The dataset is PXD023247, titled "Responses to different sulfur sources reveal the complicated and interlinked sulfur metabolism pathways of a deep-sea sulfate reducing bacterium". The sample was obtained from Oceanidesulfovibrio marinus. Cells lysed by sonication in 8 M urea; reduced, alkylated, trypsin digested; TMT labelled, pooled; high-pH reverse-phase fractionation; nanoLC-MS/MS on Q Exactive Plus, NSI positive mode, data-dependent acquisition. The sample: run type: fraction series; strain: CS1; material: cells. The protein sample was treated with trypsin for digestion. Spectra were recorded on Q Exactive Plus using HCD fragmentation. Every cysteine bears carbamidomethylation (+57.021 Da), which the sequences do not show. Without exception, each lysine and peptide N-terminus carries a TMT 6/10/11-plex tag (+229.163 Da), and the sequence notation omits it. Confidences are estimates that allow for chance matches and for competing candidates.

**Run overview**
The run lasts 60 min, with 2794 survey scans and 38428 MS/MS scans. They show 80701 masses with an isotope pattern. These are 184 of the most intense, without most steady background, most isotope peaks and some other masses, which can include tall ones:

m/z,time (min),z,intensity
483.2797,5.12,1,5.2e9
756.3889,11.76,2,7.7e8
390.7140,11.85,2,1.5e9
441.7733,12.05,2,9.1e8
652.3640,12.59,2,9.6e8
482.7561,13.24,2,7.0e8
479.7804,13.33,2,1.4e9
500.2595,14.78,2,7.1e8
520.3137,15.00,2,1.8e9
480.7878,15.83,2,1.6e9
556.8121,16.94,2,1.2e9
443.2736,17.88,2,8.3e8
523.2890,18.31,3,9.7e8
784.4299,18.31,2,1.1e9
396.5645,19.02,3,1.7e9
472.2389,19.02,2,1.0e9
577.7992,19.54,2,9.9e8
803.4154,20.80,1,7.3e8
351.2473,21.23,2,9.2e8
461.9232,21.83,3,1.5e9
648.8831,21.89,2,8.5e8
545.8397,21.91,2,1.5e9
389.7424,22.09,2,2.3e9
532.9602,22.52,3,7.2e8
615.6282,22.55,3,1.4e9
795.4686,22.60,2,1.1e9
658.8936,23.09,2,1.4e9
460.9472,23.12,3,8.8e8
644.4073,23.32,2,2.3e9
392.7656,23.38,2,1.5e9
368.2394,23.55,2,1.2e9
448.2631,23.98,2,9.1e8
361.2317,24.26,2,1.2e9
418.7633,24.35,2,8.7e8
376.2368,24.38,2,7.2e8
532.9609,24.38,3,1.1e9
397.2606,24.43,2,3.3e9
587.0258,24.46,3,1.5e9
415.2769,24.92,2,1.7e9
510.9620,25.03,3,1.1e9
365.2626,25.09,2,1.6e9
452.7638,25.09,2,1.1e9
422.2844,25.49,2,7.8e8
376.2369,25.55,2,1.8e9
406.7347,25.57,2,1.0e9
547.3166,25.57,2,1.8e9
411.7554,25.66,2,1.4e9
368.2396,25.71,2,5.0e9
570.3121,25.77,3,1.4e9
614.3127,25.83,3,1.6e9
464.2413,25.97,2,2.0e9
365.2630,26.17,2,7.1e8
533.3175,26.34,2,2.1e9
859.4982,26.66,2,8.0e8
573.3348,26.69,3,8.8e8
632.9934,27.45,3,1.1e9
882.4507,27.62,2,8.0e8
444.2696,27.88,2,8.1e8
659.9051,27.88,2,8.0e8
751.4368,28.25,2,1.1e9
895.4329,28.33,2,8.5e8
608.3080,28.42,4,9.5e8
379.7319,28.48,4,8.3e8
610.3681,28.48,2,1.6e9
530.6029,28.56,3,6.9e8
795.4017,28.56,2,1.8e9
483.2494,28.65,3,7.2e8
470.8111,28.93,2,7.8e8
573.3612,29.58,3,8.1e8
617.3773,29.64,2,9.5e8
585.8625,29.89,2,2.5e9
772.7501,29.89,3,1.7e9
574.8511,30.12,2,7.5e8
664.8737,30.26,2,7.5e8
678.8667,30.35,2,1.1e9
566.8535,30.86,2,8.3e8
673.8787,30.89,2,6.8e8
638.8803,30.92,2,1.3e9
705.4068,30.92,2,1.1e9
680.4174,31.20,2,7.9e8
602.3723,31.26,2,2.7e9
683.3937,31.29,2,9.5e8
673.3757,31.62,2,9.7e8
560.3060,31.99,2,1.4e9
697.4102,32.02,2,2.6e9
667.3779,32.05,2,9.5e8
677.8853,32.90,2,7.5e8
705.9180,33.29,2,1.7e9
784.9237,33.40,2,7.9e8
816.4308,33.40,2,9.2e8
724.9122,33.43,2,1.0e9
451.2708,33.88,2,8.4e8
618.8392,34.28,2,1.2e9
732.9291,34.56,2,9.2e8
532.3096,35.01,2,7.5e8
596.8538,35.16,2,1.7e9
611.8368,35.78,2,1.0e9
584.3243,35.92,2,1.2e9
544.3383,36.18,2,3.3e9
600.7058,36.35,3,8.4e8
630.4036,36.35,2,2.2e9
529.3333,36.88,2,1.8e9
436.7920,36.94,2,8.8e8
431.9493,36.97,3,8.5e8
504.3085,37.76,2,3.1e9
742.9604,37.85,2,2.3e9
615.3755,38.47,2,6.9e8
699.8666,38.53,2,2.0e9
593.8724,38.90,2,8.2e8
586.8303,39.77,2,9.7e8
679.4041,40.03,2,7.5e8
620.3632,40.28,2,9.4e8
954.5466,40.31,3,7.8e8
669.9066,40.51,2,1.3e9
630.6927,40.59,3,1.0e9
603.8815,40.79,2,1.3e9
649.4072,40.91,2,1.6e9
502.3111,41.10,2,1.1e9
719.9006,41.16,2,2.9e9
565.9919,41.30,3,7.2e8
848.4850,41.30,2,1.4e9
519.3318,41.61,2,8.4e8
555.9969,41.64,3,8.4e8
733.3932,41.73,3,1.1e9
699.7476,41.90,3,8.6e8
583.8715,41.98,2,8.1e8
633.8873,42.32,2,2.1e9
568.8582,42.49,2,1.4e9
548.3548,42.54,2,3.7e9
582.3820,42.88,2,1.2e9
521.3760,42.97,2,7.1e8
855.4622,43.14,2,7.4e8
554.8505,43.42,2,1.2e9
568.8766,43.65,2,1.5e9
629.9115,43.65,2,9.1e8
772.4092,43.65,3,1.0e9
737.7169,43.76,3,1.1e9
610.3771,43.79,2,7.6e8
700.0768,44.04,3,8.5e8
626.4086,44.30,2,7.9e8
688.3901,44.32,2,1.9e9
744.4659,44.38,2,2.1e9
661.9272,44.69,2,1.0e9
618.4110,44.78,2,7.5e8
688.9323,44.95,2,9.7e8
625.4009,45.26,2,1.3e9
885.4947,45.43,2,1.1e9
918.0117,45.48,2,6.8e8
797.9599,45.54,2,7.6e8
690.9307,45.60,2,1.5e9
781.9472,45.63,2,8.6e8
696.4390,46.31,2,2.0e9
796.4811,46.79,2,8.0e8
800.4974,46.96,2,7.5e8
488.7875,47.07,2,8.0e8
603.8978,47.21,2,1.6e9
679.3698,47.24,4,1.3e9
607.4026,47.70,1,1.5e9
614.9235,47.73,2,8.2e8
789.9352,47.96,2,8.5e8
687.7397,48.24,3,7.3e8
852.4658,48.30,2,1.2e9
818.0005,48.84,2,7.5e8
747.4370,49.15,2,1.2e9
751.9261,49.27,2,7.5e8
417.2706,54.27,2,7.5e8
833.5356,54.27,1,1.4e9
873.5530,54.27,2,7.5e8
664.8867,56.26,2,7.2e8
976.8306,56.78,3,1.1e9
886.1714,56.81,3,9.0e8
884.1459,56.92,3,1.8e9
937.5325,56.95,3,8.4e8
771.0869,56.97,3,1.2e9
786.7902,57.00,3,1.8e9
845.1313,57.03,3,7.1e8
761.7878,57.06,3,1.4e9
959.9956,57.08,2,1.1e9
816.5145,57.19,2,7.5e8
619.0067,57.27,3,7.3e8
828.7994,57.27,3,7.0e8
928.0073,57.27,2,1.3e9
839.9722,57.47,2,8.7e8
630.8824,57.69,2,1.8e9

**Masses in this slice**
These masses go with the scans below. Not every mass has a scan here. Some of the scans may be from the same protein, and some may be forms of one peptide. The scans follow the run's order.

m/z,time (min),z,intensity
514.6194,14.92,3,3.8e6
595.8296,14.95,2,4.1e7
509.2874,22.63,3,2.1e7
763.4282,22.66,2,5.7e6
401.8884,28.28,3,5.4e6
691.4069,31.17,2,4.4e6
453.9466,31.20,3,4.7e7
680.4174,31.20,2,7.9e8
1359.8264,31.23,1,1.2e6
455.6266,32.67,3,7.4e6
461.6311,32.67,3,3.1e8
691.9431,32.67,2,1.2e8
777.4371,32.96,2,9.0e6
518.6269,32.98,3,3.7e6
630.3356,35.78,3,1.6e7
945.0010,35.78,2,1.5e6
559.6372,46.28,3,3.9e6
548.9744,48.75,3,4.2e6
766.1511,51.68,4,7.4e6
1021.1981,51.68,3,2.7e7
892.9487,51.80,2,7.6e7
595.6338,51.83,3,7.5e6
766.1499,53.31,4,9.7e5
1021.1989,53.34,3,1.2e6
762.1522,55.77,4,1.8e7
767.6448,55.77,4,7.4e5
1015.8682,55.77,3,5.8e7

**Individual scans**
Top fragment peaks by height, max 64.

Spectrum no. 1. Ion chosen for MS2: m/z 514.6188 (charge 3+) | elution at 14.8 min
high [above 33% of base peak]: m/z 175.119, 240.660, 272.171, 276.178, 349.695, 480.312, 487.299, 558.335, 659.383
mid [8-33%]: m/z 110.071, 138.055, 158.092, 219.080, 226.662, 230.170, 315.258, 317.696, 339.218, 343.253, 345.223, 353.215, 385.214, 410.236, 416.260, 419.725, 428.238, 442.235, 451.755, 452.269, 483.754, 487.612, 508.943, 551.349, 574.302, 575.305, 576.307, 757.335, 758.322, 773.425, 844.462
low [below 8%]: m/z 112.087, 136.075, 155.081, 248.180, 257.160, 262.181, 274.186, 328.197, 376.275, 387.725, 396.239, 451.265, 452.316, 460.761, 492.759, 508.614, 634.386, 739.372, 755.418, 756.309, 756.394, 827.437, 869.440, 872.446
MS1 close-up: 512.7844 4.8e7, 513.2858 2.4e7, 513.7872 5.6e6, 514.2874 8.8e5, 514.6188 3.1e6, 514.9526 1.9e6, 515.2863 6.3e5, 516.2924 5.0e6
Ions assigned: Imm-H at 110.071 | Imm-R-NH3 at 112.087 | y1-NH3 at 158.092 | y1 at 175.119 | internal AM[+15.9949] at 219.080 | cleaved tag at 230.170 | b2 2+ at 240.660 | y2-NH3 at 257.160 | y2 at 274.186 | b3 2+ at 276.178 | a1 at 315.258 | y3-NH3 at 328.197 | b1 at 343.253 | y3 at 345.223 | b4 2+ at 349.695 | b5 2+ at 385.214 | y4 at 416.260 | b6 2+ at 442.235 | a2 at 452.316 | b2 at 480.312 | b7-H2O 2+ at 483.754 | y5 at 487.299 | b7 2+ at 492.759 | precursor-H2O 3+ at 508.614 | precursor-NH3 3+ at 508.943 | b3 at 551.349 | y6 at 558.335 | b4-CH4SO at 634.386 | y7 at 659.383 | y8-H2O at 755.418 | y8-NH3 at 756.394 | y8 at 773.425 | y9-NH3 at 827.437 | y9 at 844.462
Matches:
* IHAM[+15.9949]ANTAAAAVR	secure, 99%

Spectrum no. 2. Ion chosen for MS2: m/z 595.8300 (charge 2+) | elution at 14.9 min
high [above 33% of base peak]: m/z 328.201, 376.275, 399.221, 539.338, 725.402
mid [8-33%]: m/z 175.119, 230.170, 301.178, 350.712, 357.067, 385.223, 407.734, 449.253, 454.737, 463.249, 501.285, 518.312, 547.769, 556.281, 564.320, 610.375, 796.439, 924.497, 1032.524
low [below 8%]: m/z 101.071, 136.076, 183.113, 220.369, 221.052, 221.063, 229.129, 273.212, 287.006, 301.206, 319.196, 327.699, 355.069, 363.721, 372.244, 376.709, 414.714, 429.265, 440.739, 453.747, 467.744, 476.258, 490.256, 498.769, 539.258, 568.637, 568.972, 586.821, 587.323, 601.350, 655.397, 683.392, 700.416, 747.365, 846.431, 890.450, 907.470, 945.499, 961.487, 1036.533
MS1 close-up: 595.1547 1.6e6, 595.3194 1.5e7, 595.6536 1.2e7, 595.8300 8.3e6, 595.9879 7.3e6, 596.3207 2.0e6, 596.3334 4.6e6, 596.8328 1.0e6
Ions assigned: y1 at 175.119 | y2-NH3 at 229.129 | cleaved tag at 230.170 | a1 at 273.212 | b1 at 301.206 | y3-NH3 at 328.201 | b3 at 429.265 | precursor-H2O 2+ at 586.821 | precursor-H2O 2+ isotope at 587.323 | b6 at 747.365 | b7 at 846.431 | y9 at 890.450 | b8 at 945.499
Matches:
* AGAACSVVAR	secure, 98%

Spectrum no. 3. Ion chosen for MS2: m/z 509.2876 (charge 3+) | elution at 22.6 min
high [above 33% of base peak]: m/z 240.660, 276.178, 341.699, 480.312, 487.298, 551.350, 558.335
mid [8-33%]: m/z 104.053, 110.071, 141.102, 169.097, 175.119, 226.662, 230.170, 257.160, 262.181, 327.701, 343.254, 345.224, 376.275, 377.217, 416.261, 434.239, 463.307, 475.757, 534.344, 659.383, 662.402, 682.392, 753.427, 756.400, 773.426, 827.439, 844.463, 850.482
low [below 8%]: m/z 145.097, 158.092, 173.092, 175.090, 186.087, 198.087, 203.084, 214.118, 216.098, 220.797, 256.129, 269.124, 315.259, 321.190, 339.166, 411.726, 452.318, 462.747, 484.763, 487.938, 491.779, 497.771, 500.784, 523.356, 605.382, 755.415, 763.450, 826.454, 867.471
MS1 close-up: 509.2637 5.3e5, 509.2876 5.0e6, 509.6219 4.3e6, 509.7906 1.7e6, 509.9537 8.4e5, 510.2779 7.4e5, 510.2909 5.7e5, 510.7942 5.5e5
Against scan 1, the neutral mass is about 15.99 Da lighter. The peaks in common include that scan's y1, y3, y4, y5, y6, y7, y8 and y9. Moved by the same mass, divided by the ion's charge: that scan's b4 2+ to 341.699, b5 2+ to 377.217, b6 2+ to 434.239, b7 2+ to 484.763.
Ions assigned: Imm-M at 104.053 | Imm-H at 110.071 | internal TA-CO at 145.097 | y1-NH3 at 158.092 | internal TA at 173.092 | internal AM-CO at 175.090 | y1 at 175.119 | internal AN at 186.087 | internal NT-H2O at 198.087 | internal AM at 203.084 | internal AAA at 214.118 | internal NT at 216.098 | cleaved tag at 230.170 | b2 2+ at 240.660 | y2-NH3 at 257.160 | b3 2+ at 276.178 | a1 at 315.259 | y7-H2O 2+ at 321.190 | b4 2+ at 341.699 | b1 at 343.254 | y3 at 345.224 | b5 2+ at 377.217 | y4 at 416.261 | b6 2+ at 434.239 | a2 at 452.318 | b7-H2O 2+ at 475.757 | b2 at 480.312 | b7 2+ at 484.763 | y5 at 487.298 | a3 at 523.356 | b3 at 551.350 | y6 at 558.335 | y7 at 659.383 | b4 at 682.392 | b5 at 753.427 | y8-H2O at 755.415 | y8-NH3 at 756.400 | y8 at 773.426 | y9-H2O at 826.454 | y9-NH3 at 827.439 | y9 at 844.463 | b6 at 867.471
Matches:
* IHAMANTAAAAVR	secure, 99%

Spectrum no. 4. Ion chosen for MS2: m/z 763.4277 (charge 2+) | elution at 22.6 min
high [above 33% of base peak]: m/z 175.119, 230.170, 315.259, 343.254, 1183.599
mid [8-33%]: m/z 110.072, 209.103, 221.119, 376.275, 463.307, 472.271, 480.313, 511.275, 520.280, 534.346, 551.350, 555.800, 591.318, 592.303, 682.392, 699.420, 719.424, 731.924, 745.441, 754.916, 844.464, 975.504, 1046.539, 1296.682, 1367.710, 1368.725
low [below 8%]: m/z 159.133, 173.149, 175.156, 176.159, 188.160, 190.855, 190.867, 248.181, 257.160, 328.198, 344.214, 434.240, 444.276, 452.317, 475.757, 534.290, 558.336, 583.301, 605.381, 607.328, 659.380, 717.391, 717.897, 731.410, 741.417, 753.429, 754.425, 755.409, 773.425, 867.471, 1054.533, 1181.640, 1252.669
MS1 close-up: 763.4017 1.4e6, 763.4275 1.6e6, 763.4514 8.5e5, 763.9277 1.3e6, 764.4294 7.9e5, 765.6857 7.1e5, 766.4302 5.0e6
Same neutral mass as scan 3, in a different charge state and at about the same time. The peaks in common include that scan's b5, b6, b6 2+, y1, y6, y7, y8 and y9.
Ions assigned: Imm-H at 110.072 | y1 at 175.119 | internal HA at 209.103 | cleaved tag at 230.170 | y2-NH3 at 257.160 | a1 at 315.259 | y3-NH3 at 328.198 | b1 at 343.254 | b6 2+ at 434.240 | a2 at 452.317 | b7-H2O 2+ at 475.757 | b2 at 480.313 | b8-H2O 2+ at 511.275 | b8 2+ at 520.280 | b3 at 551.350 | b9 2+ at 555.800 | y6 at 558.336 | y12-H2O 2+ at 583.301 | b10 2+ at 591.318 | y12 2+ at 592.303 | y7 at 659.380 | b4 at 682.392 | b5 at 753.429 | precursor-H2O 2+ at 754.425 | precursor-NH3 2+ at 754.916 | y8-H2O at 755.409 | y8 at 773.425 | y9 at 844.464 | b6 at 867.471 | y10 at 975.504 | y11 at 1046.539 | b10 at 1181.640 | y12 at 1183.599 | b11 at 1252.669
Matches:
* IHAMANTAAAAVR	secure, 99%

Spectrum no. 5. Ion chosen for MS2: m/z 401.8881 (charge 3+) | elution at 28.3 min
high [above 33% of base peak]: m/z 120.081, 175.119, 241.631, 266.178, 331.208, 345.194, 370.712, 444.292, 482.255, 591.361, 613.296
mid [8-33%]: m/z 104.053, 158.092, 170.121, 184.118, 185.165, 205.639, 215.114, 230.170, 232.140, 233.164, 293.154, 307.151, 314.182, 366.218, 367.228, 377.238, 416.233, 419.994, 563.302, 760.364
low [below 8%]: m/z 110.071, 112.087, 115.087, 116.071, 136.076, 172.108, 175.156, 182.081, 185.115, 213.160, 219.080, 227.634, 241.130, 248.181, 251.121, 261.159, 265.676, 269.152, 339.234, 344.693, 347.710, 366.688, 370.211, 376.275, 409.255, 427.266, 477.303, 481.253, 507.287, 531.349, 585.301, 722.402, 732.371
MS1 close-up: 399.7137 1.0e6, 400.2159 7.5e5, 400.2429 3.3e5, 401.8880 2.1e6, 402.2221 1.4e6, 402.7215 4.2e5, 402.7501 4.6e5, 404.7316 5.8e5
Ions assigned: Imm-M at 104.053 | Imm-H at 110.071 | Imm-R-NH3 at 112.087 | Imm-F at 120.081 | y1-NH3 at 158.092 | y1 at 175.119 | b1 2+ at 184.118 | internal LV-CO at 185.165 | internal LV at 213.160 | y2-NH3 at 215.114 | cleaved tag at 230.170 | y2 at 232.140 | internal FL-CO at 233.164 | b2 2+ at 241.631 | internal FL at 261.159 | b3 2+ at 307.151 | y3-NH3 at 314.182 | y3 at 331.208 | a1 at 339.234 | b1 at 367.228 | y4-NH3 at 427.266 | y4 at 444.292 | b2 at 482.255 | a3 at 585.301 | y5 at 591.361 | b3 at 613.296 | y6 at 722.402 | a4 at 732.371 | b4 at 760.364
Matches:
* HDMFLVGR	secure, 99%

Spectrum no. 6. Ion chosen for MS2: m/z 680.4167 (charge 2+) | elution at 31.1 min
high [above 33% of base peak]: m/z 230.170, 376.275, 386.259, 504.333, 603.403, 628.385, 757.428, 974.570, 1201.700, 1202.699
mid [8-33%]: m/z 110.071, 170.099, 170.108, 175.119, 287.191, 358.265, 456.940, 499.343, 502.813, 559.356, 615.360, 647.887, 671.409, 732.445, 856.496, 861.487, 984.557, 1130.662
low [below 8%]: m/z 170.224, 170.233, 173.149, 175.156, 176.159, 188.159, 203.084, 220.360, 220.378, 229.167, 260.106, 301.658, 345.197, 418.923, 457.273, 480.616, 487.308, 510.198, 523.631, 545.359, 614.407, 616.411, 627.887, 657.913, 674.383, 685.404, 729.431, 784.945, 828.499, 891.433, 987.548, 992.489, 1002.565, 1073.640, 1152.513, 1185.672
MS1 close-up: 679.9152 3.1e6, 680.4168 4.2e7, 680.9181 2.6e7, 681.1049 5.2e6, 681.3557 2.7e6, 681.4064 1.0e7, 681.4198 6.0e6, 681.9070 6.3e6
Ions assigned: cleaved tag at 230.170 | b1 at 287.191 | a2 at 358.265 | y1 at 376.275 | b2 at 386.259 | y2-NH3 at 487.308 | b3 at 499.343 | y2 at 504.333 | y3 at 603.403 | b4 at 628.385 | precursor-H2O 2+ at 671.409 | a5 at 729.431 | y4 at 732.445 | b5 at 757.428 | a6 at 828.499 | b6 at 856.496 | y5 at 861.487 | y6 at 974.570 | b7 at 984.557 | y7 at 1073.640
Matches:
* GVLEEVQK	secure, 99%

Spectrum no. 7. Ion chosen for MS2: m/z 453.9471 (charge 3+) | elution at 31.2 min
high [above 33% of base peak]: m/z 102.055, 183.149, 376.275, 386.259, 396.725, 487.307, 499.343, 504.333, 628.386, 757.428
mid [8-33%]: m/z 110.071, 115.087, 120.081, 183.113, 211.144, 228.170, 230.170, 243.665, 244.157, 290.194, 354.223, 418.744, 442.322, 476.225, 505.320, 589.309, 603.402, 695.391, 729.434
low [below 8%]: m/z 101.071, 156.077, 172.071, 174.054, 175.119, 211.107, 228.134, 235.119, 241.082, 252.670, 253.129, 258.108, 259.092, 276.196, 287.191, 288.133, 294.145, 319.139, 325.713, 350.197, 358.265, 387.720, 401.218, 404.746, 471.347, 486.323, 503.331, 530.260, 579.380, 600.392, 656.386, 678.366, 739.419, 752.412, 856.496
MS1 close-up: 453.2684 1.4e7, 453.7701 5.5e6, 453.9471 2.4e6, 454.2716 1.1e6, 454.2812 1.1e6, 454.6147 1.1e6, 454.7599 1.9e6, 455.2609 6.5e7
Same neutral mass as scan 6, at another charge and at about the same time. The peaks in common include that scan's b2, b3, b4, b5, b6, y1, y2 and y3.
Ions assigned: Imm-Q at 101.071 | Imm-E at 102.055 | internal VQ at 228.134 | cleaved tag at 230.170 | internal EE-H2O at 241.082 | y2-NH3 2+ at 244.157 | y2 2+ at 252.670 | internal EE at 259.092 | b1 at 287.191 | a2 at 358.265 | y1 at 376.275 | b2 at 386.259 | a3 at 471.347 | y2-H2O at 486.323 | y2-NH3 at 487.307 | b3 at 499.343 | y2 at 504.333 | a4 at 600.392 | y3 at 603.402 | b4 at 628.386 | a5 at 729.434 | b5-H2O at 739.419 | b5 at 757.428 | b6 at 856.496
Matches:
* GVLEEVQK	secure, 99%

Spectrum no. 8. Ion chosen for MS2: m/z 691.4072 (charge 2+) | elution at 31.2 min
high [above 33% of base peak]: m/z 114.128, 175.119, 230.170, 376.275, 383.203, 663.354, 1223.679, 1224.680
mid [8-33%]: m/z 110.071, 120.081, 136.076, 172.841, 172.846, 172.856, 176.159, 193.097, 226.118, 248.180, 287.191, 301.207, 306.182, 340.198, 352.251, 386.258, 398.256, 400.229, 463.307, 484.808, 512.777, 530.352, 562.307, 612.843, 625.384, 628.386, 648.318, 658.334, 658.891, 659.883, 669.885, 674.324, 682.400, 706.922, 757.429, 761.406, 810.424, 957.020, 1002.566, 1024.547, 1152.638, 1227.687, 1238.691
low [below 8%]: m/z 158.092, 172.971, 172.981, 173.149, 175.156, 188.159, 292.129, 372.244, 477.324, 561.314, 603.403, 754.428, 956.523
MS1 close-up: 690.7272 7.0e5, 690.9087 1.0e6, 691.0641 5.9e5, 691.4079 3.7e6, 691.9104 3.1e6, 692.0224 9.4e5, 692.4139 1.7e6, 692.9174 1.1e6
Ions assigned: cleaved tag at 230.170 | b1 at 287.191 | y1 at 376.275 | b2 at 386.258 | y3 at 603.403 | b4 at 628.386 | precursor-H2O 2+ at 682.400 | y4 at 754.428 | b5-H2O at 761.406
Matches:
* GVLEEVQK plus a sodium ion in place of a proton (+21.982 Da), site not determined	uncertain, 40%

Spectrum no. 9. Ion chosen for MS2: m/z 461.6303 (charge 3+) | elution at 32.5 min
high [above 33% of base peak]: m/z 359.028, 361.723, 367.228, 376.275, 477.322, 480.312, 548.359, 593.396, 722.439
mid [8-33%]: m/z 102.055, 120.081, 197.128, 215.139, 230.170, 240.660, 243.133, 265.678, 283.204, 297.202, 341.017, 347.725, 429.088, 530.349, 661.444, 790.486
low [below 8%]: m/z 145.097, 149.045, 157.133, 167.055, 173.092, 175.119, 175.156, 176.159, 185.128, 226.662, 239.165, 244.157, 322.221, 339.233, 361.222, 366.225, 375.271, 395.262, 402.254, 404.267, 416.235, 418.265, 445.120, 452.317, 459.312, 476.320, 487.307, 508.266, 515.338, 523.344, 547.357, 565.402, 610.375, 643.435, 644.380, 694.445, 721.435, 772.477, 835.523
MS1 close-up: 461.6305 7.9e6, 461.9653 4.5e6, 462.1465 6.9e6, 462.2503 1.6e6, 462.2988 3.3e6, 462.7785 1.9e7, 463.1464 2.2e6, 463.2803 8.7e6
Ions assigned: Imm-E at 102.055 | internal AT-CO at 145.097 | internal IA-CO at 157.133 | internal AT at 173.092 | internal IA at 185.128 | internal LE-CO at 215.139 | cleaved tag at 230.170 | y2 2+ at 239.165 | b2 2+ at 240.660 | internal LE at 243.133 | y3-H2O 2+ at 265.678 | b3 2+ at 297.202 | y4-H2O 2+ at 322.221 | a1 at 339.233 | b4 2+ at 361.723 | b1 at 367.228 | y1 at 376.275 | b5 2+ at 418.265 | a2 at 452.317 | y2-H2O at 459.312 | y2 at 477.322 | b2 at 480.312 | y3-H2O at 530.349 | y3 at 548.359 | a3 at 565.402 | b3 at 593.396 | y4-H2O at 643.435 | y4 at 661.444 | a4 at 694.445 | b4 at 722.439 | y5-H2O at 772.477 | y5 at 790.486 | b5 at 835.523
Matches:
* HLLEIATK	secure, 99%

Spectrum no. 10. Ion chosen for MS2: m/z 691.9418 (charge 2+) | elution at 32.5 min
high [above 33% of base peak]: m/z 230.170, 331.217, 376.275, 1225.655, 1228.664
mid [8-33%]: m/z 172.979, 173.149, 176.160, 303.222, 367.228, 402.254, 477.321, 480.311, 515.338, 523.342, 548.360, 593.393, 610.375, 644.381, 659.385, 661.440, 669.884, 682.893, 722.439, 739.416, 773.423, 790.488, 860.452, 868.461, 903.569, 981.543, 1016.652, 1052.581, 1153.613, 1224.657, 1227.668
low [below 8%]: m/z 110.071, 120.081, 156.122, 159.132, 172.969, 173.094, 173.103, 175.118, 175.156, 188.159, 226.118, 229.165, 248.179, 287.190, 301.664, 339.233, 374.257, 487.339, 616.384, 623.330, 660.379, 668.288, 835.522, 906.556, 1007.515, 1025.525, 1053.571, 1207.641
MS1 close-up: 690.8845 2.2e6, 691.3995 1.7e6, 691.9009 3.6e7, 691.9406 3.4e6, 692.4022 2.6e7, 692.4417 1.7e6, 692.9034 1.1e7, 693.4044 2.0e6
Same neutral mass as scan 9, at another charge and at about the same time. The peaks in common include scan 9's b3, b4, b5, y1, y2, y3, y4 and y5.
Ions assigned: Imm-H at 110.071 | cleaved tag at 230.170 | a1 at 339.233 | b1 at 367.228 | y1 at 376.275 | y2 at 477.321 | b2 at 480.311 | y3 at 548.360 | b3 at 593.393 | y4 at 661.440 | b4 at 722.439 | y5 at 790.488 | b5 at 835.522 | y6 at 903.569 | b6 at 906.556 | y7 at 1016.652
Matches:
* HLLEIATK	secure, 99%

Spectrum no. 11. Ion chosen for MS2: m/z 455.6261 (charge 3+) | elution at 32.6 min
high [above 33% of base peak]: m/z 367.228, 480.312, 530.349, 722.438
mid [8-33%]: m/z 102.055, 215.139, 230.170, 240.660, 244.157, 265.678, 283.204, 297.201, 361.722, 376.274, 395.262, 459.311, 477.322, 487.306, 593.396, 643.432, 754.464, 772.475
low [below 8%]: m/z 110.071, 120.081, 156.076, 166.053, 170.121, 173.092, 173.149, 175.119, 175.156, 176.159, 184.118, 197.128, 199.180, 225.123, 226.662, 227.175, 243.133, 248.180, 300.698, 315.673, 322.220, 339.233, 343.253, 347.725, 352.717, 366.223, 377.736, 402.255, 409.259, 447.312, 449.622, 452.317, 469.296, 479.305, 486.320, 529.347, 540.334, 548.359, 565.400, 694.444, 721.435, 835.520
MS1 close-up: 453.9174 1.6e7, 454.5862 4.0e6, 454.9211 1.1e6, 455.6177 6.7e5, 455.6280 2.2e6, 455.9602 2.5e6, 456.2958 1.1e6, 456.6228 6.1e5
Relative to scan 10, this peptide measures about 18.01 Da lighter. The peaks in common include that scan's b1, b2, b3, b4, b5 and y1. Moved by the same mass: scan 10's y2 to 459.311, y3 to 530.349, y4 to 643.432, y5 to 772.475.
Ions assigned: Imm-E at 102.055 | Imm-H at 110.071 | b1 2+ at 184.118 | internal LL-CO at 199.180 | internal LE-CO at 215.139 | internal LE-H2O at 225.123 | internal LL at 227.175 | cleaved tag at 230.170 | b2 2+ at 240.660 | internal LE at 243.133 | y3 2+ at 265.678 | b3 2+ at 297.201 | y4 2+ at 322.220 | a1 at 339.233 | b4-H2O 2+ at 352.717 | b4 2+ at 361.722 | b1 at 367.228 | y1 at 376.274 | y5-H2O 2+ at 377.736 | b5-H2O 2+ at 409.259 | precursor-H2O 3+ at 449.622 | a2 at 452.317 | y2 at 459.311 | b2 at 480.312 | y3 at 530.349 | a3 at 565.400 | b3 at 593.396 | y4 at 643.432 | a4 at 694.444 | b4 at 722.438 | y5-H2O at 754.464 | y5 at 772.475 | b5 at 835.520
Matches:
* HLLEIAT[-18.0106]K	favoured, 75%

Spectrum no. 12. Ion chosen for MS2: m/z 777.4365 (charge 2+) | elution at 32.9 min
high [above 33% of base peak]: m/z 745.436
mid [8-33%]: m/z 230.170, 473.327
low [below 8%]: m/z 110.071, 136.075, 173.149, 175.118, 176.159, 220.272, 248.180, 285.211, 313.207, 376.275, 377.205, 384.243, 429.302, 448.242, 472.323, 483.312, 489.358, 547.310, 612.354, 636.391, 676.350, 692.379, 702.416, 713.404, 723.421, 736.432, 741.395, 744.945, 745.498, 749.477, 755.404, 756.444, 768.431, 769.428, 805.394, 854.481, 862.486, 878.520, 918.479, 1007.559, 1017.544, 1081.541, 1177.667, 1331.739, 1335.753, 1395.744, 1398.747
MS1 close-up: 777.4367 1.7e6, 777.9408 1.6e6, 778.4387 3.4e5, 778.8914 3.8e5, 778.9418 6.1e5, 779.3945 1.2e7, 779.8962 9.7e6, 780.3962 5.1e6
Ions assigned: Imm-Y at 136.075 | cleaved tag at 230.170 | y1 at 376.275 | b1 at 377.205 | b2-CH4SO at 384.243 | b2 at 448.242 | y2 at 473.327 | b3-CH4SO at 483.312 | b3 at 547.310 | b4-CH4SO at 612.354 | y3 at 636.391 | b4 at 676.350 | b5-CH4SO at 741.395 | precursor-CH4SO 2+ at 745.436 | y4 at 749.477 | precursor-H2O 2+ at 768.431 | b5 at 805.394 | b6-CH4SO at 854.481 | y5 at 878.520 | b6 at 918.479 | y6 at 1007.559 | b7-CH4SO at 1017.544 | b7 at 1081.541 | y8 at 1177.667
Matches:
* M[+15.9949]AVEELYPK	secure, 99%

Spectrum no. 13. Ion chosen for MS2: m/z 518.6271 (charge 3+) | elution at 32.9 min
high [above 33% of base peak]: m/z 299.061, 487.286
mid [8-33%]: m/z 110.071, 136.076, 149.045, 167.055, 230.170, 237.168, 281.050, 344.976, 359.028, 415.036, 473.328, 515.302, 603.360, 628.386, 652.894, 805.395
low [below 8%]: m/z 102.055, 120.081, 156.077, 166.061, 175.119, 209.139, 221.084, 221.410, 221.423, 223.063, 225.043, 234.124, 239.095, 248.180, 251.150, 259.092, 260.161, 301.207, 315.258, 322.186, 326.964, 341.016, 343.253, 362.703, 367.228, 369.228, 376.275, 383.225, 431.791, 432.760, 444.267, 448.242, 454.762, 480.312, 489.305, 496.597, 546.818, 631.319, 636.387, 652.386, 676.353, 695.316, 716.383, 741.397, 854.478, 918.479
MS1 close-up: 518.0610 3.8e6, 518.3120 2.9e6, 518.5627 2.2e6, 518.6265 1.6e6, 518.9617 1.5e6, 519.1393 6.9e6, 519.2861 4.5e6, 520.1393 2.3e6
The same neutral mass as scan 12, at another charge and at about the same time. Recurring here: scan 12's b2, b4, b5, b6, y1, y2 and y3.
Ions assigned: Imm-E at 102.055 | Imm-Y at 136.076 | cleaved tag at 230.170 | y2 2+ at 237.168 | y1 at 376.275 | b2 at 448.242 | y2 at 473.328 | y3 at 636.387 | b4 at 676.353 | b5-CH4SO at 741.397 | b5 at 805.395 | b6-CH4SO at 854.478 | b6 at 918.479
Matches:
* M[+15.9949]AVEELYPK	probable, 90%

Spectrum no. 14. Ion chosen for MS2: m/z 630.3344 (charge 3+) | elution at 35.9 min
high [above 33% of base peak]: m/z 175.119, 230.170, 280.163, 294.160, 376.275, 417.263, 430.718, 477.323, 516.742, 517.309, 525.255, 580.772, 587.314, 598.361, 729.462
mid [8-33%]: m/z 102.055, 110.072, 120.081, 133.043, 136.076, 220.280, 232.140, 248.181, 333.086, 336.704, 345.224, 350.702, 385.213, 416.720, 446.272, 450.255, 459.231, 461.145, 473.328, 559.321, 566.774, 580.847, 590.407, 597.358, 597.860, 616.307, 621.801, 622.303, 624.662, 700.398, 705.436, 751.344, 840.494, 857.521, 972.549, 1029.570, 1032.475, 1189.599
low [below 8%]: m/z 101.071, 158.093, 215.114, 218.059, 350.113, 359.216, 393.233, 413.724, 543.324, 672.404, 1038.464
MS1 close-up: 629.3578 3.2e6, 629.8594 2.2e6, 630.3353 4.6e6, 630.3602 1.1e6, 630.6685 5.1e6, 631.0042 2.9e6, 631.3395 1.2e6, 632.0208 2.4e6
Ions assigned: Imm-Q at 101.071 | Imm-H at 110.072 | Imm-C(cam) at 133.043 | Imm-Y at 136.076 | y1-NH3 at 158.093 | y1 at 175.119 | y2-NH3 at 215.114 | internal CG at 218.059 | cleaved tag at 230.170 | y2 at 232.140 | b3 2+ at 294.160 | internal CGD at 333.086 | y3 at 345.224 | b4 2+ at 350.702 | b1 at 393.233 | b5 2+ at 430.718 | y4 at 446.272 | b2 at 450.255 | b6 2+ at 459.231 | internal CGDQ at 461.145 | b7 2+ at 516.742 | y5 at 517.309 | a3 at 559.321 | b8 2+ at 580.772 | b3 at 587.314 | precursor-NH3 3+ at 624.662 | a4 at 672.404 | b4 at 700.398 | y7 at 729.462 | y8-NH3 at 840.494 | y8 at 857.521 | y9 at 972.549 | y10 at 1029.570 | b7 at 1032.475 | y11 at 1189.599
Matches:
* YGHLCGDQVLATLGR	secure, 99%

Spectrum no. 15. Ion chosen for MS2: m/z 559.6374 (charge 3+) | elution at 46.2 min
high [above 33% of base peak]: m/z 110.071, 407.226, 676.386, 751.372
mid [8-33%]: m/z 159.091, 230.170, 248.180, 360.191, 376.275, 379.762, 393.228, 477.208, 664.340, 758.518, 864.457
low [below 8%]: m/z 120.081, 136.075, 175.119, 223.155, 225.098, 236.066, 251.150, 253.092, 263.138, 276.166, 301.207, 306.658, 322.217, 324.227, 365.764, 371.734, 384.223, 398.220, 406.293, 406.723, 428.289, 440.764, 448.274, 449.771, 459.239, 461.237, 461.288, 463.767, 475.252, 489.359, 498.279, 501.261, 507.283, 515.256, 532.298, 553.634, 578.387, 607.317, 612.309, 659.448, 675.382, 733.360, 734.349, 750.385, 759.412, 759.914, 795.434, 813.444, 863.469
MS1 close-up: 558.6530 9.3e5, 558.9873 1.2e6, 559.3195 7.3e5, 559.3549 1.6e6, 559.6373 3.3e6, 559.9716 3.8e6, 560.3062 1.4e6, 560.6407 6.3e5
Ions assigned: Imm-H at 110.071 | Imm-F at 120.081 | Imm-W at 159.091 | y1 at 175.119 | internal HL-CO at 223.155 | internal DH-CO at 225.098 | cleaved tag at 230.170 | internal HL at 251.150 | internal DH at 253.092 | y2 at 276.166 | b1 at 301.207 | b5-H2O 2+ at 398.220 | b5 2+ at 407.226 | b2 at 448.274 | b6 2+ at 463.767 | y3-NH3 at 477.208 | b7-H2O 2+ at 498.279 | y8 2+ at 501.261 | b7 2+ at 507.283 | precursor-H2O 3+ at 553.634 | y4 at 607.317 | y5 at 664.340 | b4 at 676.386 | y6-H2O at 733.360 | y6-NH3 at 734.349 | y6 at 751.372 | b5-H2O at 795.434 | b5 at 813.444 | y7 at 864.457
Matches:
* AFIDHLSGLW[+31.9898]TR	probable, 90%

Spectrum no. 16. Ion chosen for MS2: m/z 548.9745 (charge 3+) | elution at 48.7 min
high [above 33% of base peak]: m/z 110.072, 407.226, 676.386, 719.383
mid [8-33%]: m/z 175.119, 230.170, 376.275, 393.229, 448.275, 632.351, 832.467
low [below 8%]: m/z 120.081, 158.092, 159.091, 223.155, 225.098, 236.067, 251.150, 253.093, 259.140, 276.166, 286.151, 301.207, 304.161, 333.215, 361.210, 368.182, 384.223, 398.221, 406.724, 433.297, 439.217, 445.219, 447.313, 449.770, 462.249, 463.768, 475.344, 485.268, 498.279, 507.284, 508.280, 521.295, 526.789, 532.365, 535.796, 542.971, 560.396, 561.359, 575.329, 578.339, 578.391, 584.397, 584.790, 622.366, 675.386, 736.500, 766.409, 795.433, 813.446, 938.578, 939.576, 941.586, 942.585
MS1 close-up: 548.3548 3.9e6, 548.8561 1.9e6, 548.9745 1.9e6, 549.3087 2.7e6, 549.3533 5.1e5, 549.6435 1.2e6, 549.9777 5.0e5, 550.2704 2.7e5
Relative to scan 15, this peptide measures about 31.99 Da lighter. Recurring here: that scan's b2, b4, b5, b5 2+, b6 2+, b7 2+, y1 and y2. Moved by the same mass, divided by the ion's charge: that scan's y4 to 575.329, y5 to 632.351, y6 to 719.383, y7 to 832.467, y8 2+ to 485.268.
Ions assigned: Imm-H at 110.072 | Imm-F at 120.081 | y1-NH3 at 158.092 | Imm-W at 159.091 | y1 at 175.119 | internal HL-CO at 223.155 | internal DH-CO at 225.098 | cleaved tag at 230.170 | internal HL at 251.150 | internal DH at 253.093 | y2-NH3 at 259.140 | y2 at 276.166 | b1 at 301.207 | b5-H2O 2+ at 398.221 | b5 2+ at 407.226 | y3-NH3 at 445.219 | b2 at 448.275 | y3 at 462.249 | b6 2+ at 463.768 | y8 2+ at 485.268 | b7-H2O 2+ at 498.279 | b7 2+ at 507.284 | b8-H2O 2+ at 526.789 | b8 2+ at 535.796 | precursor-H2O 3+ at 542.971 | b3 at 561.359 | y4 at 575.329 | y5 at 632.351 | b4 at 676.386 | y6 at 719.383 | b5-H2O at 795.433 | b5 at 813.446 | y7 at 832.467
Matches:
* AFIDHLSGLWTR	secure, 99%

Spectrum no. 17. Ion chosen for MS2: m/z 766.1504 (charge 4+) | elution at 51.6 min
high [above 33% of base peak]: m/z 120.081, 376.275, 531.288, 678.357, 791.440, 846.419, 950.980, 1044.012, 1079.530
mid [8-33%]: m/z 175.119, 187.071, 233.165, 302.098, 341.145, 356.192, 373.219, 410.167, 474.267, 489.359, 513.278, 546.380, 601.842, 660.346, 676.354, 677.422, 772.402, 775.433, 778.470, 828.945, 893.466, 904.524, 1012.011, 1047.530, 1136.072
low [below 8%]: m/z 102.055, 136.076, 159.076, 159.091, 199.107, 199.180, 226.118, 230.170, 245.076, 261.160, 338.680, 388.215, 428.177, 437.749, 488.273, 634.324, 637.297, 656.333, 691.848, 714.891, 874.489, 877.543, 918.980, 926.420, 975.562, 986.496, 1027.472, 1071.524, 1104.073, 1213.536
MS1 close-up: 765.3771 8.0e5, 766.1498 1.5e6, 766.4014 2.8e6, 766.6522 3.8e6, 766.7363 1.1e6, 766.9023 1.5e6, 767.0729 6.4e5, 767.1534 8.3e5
Ions assigned: Imm-E at 102.055 | Imm-F at 120.081 | internal GT at 159.076 | y1 at 175.119 | internal AD at 187.071 | internal TP at 199.107 | cleaved tag at 230.170 | internal IF-CO at 233.165 | internal ED at 245.076 | internal IF at 261.160 | internal DAD at 302.098 | y3-NH3 at 356.192 | y3 at 373.219 | y4 at 474.267 | y5-H2O at 513.278 | y5 at 531.288 | b9 2+ at 601.842 | y6-H2O at 660.346 | b4 at 676.354 | y6 at 678.357 | b11 2+ at 714.891 | b12 2+ at 772.402 | y7 at 791.440 | b13 2+ at 828.945 | b6 at 874.489 | b14 2+ at 893.466 | y8 at 904.524 | b15 2+ at 950.980 | y9 at 975.562 | b16 2+ at 986.496 | b17 2+ at 1044.012 | b18 2+ at 1079.530 | b19 2+ at 1136.072
Matches:
* LM[+15.9949]ADVVTARPEDLEDADAIIFGTPTR	secure, 99%

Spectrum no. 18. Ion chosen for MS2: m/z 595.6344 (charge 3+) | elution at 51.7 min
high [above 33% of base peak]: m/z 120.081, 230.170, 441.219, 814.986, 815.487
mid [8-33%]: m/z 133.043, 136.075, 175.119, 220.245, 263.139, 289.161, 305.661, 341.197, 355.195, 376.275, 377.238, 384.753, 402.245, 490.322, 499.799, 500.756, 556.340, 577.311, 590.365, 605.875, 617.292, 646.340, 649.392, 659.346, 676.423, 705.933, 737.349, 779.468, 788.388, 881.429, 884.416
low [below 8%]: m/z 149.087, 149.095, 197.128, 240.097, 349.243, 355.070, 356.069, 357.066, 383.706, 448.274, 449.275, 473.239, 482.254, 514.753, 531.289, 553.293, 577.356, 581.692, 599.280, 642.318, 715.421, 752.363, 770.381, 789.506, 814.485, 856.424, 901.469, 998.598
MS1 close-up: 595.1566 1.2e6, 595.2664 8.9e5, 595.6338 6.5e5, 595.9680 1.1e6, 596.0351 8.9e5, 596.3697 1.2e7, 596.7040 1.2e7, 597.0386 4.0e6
Ions assigned: Imm-F at 120.081 | Imm-C(cam) at 133.043 | y1 at 175.119 | cleaved tag at 230.170 | y2 at 289.161 | y3 at 402.245 | b2 at 448.274 | y4 at 531.289 | b3 at 577.311 | y5-NH3 at 642.318 | y5 at 659.346 | b4 at 737.349 | y6-H2O at 770.381 | y6 at 788.388 | a5 at 856.424 | b5 at 884.416 | y7 at 901.469
Matches:
* AFECFLEQELNR	probable, 95%

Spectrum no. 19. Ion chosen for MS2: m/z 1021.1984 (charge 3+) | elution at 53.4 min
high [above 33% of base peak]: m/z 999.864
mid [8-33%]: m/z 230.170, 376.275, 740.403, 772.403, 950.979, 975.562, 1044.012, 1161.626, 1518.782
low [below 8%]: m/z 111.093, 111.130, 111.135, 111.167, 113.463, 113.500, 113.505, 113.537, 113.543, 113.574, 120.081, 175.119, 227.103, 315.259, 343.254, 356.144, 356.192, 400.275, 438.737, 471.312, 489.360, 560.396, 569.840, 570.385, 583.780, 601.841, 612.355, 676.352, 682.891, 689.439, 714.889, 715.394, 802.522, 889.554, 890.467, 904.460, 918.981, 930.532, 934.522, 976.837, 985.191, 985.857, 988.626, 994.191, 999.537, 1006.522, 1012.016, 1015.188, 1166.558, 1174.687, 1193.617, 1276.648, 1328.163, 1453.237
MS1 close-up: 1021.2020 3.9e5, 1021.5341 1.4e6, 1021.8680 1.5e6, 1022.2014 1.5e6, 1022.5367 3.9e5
The same neutral mass as scan 17, at another charge, but 2 min later. The peaks in common include scan 17's b4, b9 2+, b11 2+, b12 2+, b15 2+, b17 2+, y1 and y9.
Ions assigned: Imm-F at 120.081 | y1 at 175.119 | cleaved tag at 230.170 | a1 at 315.259 | b1 at 343.254 | y3-NH3 at 356.192 | b9 2+ at 601.841 | b4-CH4SO at 612.355 | b4 at 676.352 | b11 2+ at 714.889 | b11 2+ isotope at 715.394 | b12 2+ at 772.403 | b15 2+ at 950.979 | y9 at 975.562 | precursor-CH4SO 3+ at 999.864 | precursor-H2O 3+ at 1015.188 | b17 2+ at 1044.012 | y11 at 1161.626 | y22 2+ at 1193.617 | y12 at 1276.648 | y14 at 1518.782
Matches:
* LM[+15.9949]ADVVTARPEDLEDADAIIFGTPTR	probable, 90%

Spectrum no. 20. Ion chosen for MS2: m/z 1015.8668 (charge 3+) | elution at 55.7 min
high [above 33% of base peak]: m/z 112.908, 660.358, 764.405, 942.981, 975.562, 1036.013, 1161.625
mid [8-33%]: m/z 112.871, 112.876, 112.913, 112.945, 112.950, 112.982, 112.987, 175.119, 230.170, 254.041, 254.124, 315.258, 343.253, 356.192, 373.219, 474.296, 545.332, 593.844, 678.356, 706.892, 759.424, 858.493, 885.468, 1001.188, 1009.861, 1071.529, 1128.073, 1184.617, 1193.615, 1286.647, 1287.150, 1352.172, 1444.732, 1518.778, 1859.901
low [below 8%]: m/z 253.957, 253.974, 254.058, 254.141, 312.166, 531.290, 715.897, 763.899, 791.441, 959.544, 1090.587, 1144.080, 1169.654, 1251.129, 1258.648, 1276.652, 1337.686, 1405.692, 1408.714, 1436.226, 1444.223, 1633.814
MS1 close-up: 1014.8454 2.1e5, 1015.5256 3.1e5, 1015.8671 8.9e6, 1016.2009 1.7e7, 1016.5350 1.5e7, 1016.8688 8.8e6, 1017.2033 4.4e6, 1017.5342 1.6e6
Relative to scan 17, this peptide measures about 15.99 Da lighter. Recurring here: that scan's y1, y3, y5, y6, y7 and y9. Moved by the same mass, divided by the ion's charge: scan 17's b4 to 660.358, b6 to 858.493, b9 2+ to 593.844, b11 2+ to 706.892, b12 2+ to 764.405.
Ions assigned: y1 at 175.119 | cleaved tag at 230.170 | a1 at 315.258 | b1 at 343.253 | y3-NH3 at 356.192 | y3 at 373.219 | b2 at 474.296 | y5 at 531.290 | b3 at 545.332 | b9 2+ at 593.844 | b4 at 660.358 | y6 at 678.356 | b11 2+ at 706.892 | b5 at 759.424 | b12 2+ at 764.405 | y7 at 791.441 | b6 at 858.493 | b14 2+ at 885.468 | b15 2+ at 942.981 | b7 at 959.544 | y9 at 975.562 | precursor-H2O 3+ at 1009.861 | b17 2+ at 1036.013 | b18 2+ at 1071.529 | y10 at 1090.587 | b19 2+ at 1128.073 | y21 2+ at 1144.080 | y11 at 1161.625 | b9-NH3 at 1169.654 | b20 2+ at 1184.617 | y22 2+ at 1193.615 | y23 2+ at 1251.129 | y12-H2O at 1258.648 | y12 at 1276.652 | y25 2+ at 1352.172 | y13 at 1405.692 | b25 2+ at 1436.226 | y14 at 1518.778 | y15 at 1633.814 | y17 at 1859.901
Matches:
* LMADVVTARPEDLEDADAIIFGTPTR	secure, 99%

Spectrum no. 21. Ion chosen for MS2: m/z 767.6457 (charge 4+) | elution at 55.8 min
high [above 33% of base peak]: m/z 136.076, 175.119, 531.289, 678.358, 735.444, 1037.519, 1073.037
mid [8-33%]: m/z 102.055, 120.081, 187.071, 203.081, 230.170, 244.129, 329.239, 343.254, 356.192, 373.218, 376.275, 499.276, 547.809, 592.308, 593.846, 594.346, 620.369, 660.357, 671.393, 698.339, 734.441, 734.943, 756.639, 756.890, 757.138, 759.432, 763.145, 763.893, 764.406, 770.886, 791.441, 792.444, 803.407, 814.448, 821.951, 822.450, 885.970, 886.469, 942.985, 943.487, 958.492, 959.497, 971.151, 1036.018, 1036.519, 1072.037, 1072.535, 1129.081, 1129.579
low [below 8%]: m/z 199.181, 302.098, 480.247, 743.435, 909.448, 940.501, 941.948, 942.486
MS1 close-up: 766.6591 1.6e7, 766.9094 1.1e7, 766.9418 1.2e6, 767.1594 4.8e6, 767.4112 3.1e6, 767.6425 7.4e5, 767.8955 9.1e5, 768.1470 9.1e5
Ions assigned: no assignments
Matches: unassigned

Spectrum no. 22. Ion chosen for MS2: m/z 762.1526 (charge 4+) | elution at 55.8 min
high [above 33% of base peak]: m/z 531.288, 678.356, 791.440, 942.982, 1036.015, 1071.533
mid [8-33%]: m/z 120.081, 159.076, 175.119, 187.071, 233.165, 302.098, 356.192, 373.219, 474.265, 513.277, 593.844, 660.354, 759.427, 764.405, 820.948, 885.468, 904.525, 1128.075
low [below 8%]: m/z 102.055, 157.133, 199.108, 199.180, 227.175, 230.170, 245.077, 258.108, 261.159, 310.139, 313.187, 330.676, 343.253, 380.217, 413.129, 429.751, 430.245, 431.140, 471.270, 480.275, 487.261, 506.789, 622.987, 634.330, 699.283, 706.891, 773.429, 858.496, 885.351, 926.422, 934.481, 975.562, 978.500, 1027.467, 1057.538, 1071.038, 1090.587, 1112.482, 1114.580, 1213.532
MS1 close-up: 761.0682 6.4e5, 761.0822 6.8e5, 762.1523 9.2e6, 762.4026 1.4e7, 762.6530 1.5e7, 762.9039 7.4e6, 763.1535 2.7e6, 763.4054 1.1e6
Same neutral mass as scan 20, in a different charge state and at about the same time. The peaks in common include that scan's b19 2+, y1, y3, y5, y6, y7, y9 and y10.
Ions assigned: Imm-E at 102.055 | Imm-F at 120.081 | internal GT at 159.076 | y1 at 175.119 | internal AD at 187.071 | internal TP at 199.108 | internal II-CO at 199.180 | internal II at 227.175 | cleaved tag at 230.170 | internal IF-CO at 233.165 | internal ED at 245.077 | internal ADA at 258.108 | internal IF at 261.159 | internal DAD at 302.098 | y6-H2O 2+ at 330.676 | b1 at 343.253 | y3-NH3 at 356.192 | y3 at 373.219 | internal EDAD at 431.140 | y4 at 474.265 | y5-H2O at 513.277 | y5 at 531.288 | b9 2+ at 593.844 | b4 at 660.354 | y6 at 678.356 | internal PEDLED at 699.283 | b11 2+ at 706.891 | b5 at 759.427 | b12 2+ at 764.405 | y7-H2O at 773.429 | y7 at 791.440 | b13 2+ at 820.948 | b6 at 858.496 | b14 2+ at 885.468 | y8 at 904.525 | b15 2+ at 942.982 | y9 at 975.562 | b16 2+ at 978.500 | b17 2+ at 1036.015 | b18 2+ at 1071.533 | y10 at 1090.587 | b19 2+ at 1128.075
Matches:
* LMADVVTARPEDLEDADAIIFGTPTR	secure, 99%

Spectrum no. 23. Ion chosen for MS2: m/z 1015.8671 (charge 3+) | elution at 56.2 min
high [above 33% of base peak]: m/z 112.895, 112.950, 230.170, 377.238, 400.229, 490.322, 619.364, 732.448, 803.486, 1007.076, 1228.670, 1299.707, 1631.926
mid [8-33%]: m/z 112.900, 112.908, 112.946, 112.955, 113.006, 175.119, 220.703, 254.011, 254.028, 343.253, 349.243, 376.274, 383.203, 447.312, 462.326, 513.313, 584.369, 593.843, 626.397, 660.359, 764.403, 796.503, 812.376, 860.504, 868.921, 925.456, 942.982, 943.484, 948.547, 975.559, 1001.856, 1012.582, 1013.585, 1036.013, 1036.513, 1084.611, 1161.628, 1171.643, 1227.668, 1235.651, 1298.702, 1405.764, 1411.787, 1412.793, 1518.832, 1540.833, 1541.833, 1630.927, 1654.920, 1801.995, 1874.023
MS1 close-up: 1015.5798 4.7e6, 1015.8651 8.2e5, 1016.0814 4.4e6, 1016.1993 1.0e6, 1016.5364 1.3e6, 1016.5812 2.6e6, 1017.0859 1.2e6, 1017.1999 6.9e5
Same precursor as scan 20. Shared peaks include scan 20's b4, b9 2+, b12 2+, b15 2+, b17 2+, y1, y9 and y11.
Ions assigned: y1 at 175.119 | cleaved tag at 230.170 | b1 at 343.253 | b9 2+ at 593.843 | b4 at 660.359 | b12 2+ at 764.403 | b15 2+ at 942.982 | b15 2+ isotope at 943.484 | y9 at 975.559 | b17 2+ at 1036.013 | b17 2+ isotope at 1036.513 | y11 at 1161.628
Matches:
* LMADVVTARPEDLEDADAIIFGTPTR	probable, 90%
Further peaks fit a co-eluting peptide: FIELAGSASEGLLLPAGR/2 at m/z 1015.58, with y4 at 400.229 | b2 at 490.322 | y5 at 513.313 | b3 at 619.364 | y6 at 626.397 | b4 at 732.448 | y8 at 796.503 | b5 at 803.486 | b6 at 860.504 | y10 at 1012.582 | y13 at 1227.668 | y14 at 1298.702 | y15 at 1411.787 | y16 at 1540.833 | b14 at 1630.927

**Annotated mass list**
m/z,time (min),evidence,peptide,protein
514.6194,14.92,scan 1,IHAM[+15.9949]ANTAAAAVR,wrbA
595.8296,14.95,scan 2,AGAACSVVAR,diguanylate cyclase (A0A6P1ZAX4)
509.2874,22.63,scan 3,IHAMANTAAAAVR,wrbA
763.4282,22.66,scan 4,IHAMANTAAAAVR,wrbA
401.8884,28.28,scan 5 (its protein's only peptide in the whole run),HDMFLVGR,ABC transporter substrate-binding protein (A0ABX6NJW6) (rests on one peptide)
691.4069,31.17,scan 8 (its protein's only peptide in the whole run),"GVLEEVQK plus a sodium ion in place of a proton (+21.982 Da), site not determined (only a guess)","P-II family nitrogen regulator (A0A6P1ZKB1), if the peptide is right (rests on one peptide)"
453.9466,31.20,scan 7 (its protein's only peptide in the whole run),GVLEEVQK,P-II family nitrogen regulator (A0A6P1ZKB1) (rests on one peptide)
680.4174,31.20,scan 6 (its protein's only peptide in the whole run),GVLEEVQK,P-II family nitrogen regulator (A0A6P1ZKB1) (rests on one peptide)
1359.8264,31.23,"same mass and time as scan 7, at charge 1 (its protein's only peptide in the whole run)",GVLEEVQK,P-II family nitrogen regulator (A0A6P1ZKB1) (rests on one peptide)
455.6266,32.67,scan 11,HLLEIAT[-18.0106]K (uncertain),"wrbA, if the peptide is right"
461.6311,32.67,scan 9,HLLEIATK,wrbA
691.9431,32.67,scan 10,HLLEIATK,wrbA
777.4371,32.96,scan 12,M[+15.9949]AVEELYPK,diguanylate cyclase (A0A6P1ZAX4)
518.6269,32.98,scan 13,M[+15.9949]AVEELYPK,diguanylate cyclase (A0A6P1ZAX4)
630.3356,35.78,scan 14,YGHLCGDQVLATLGR,diguanylate cyclase (A0A6P1ZAX4)
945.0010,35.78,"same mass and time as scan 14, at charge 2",YGHLCGDQVLATLGR,diguanylate cyclase (A0A6P1ZAX4)
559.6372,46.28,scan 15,AFIDHLSGLW[+31.9898]TR,wrbA
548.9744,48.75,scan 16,AFIDHLSGLWTR,wrbA
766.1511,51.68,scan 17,LM[+15.9949]ADVVTARPEDLEDADAIIFGTPTR,wrbA
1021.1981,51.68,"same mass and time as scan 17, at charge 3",LM[+15.9949]ADVVTARPEDLEDADAIIFGTPTR,wrbA
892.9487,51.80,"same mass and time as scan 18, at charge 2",AFECFLEQELNR,diguanylate cyclase (A0A6P1ZAX4)
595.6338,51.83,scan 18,AFECFLEQELNR,diguanylate cyclase (A0A6P1ZAX4)
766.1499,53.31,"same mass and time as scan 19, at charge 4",LM[+15.9949]ADVVTARPEDLEDADAIIFGTPTR,wrbA
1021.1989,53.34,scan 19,LM[+15.9949]ADVVTARPEDLEDADAIIFGTPTR,wrbA
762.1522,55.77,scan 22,LMADVVTARPEDLEDADAIIFGTPTR,wrbA
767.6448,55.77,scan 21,unknown,-
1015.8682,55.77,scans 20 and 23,LMADVVTARPEDLEDADAIIFGTPTR,wrbA

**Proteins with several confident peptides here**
- Scans 1, 3, 4, 9, 10, 15, 16, 17, 19, 20, 22 and 23: 4 peptides of NAD(P)H:quinone oxidoreductase (wrbA, A0ABX6NCL7). These scans cover residues 14-26, 58-83, 93-104 and 193-200 of its 203 residues. Scan 11 may belong here too.
- Scans 2, 12, 13, 14 and 18: 4 peptides of diguanylate cyclase (DQK91_20835, A0A6P1ZAX4). These scans cover residues 64-73, 136-147, 172-186 and 288-296 of its 310 residues.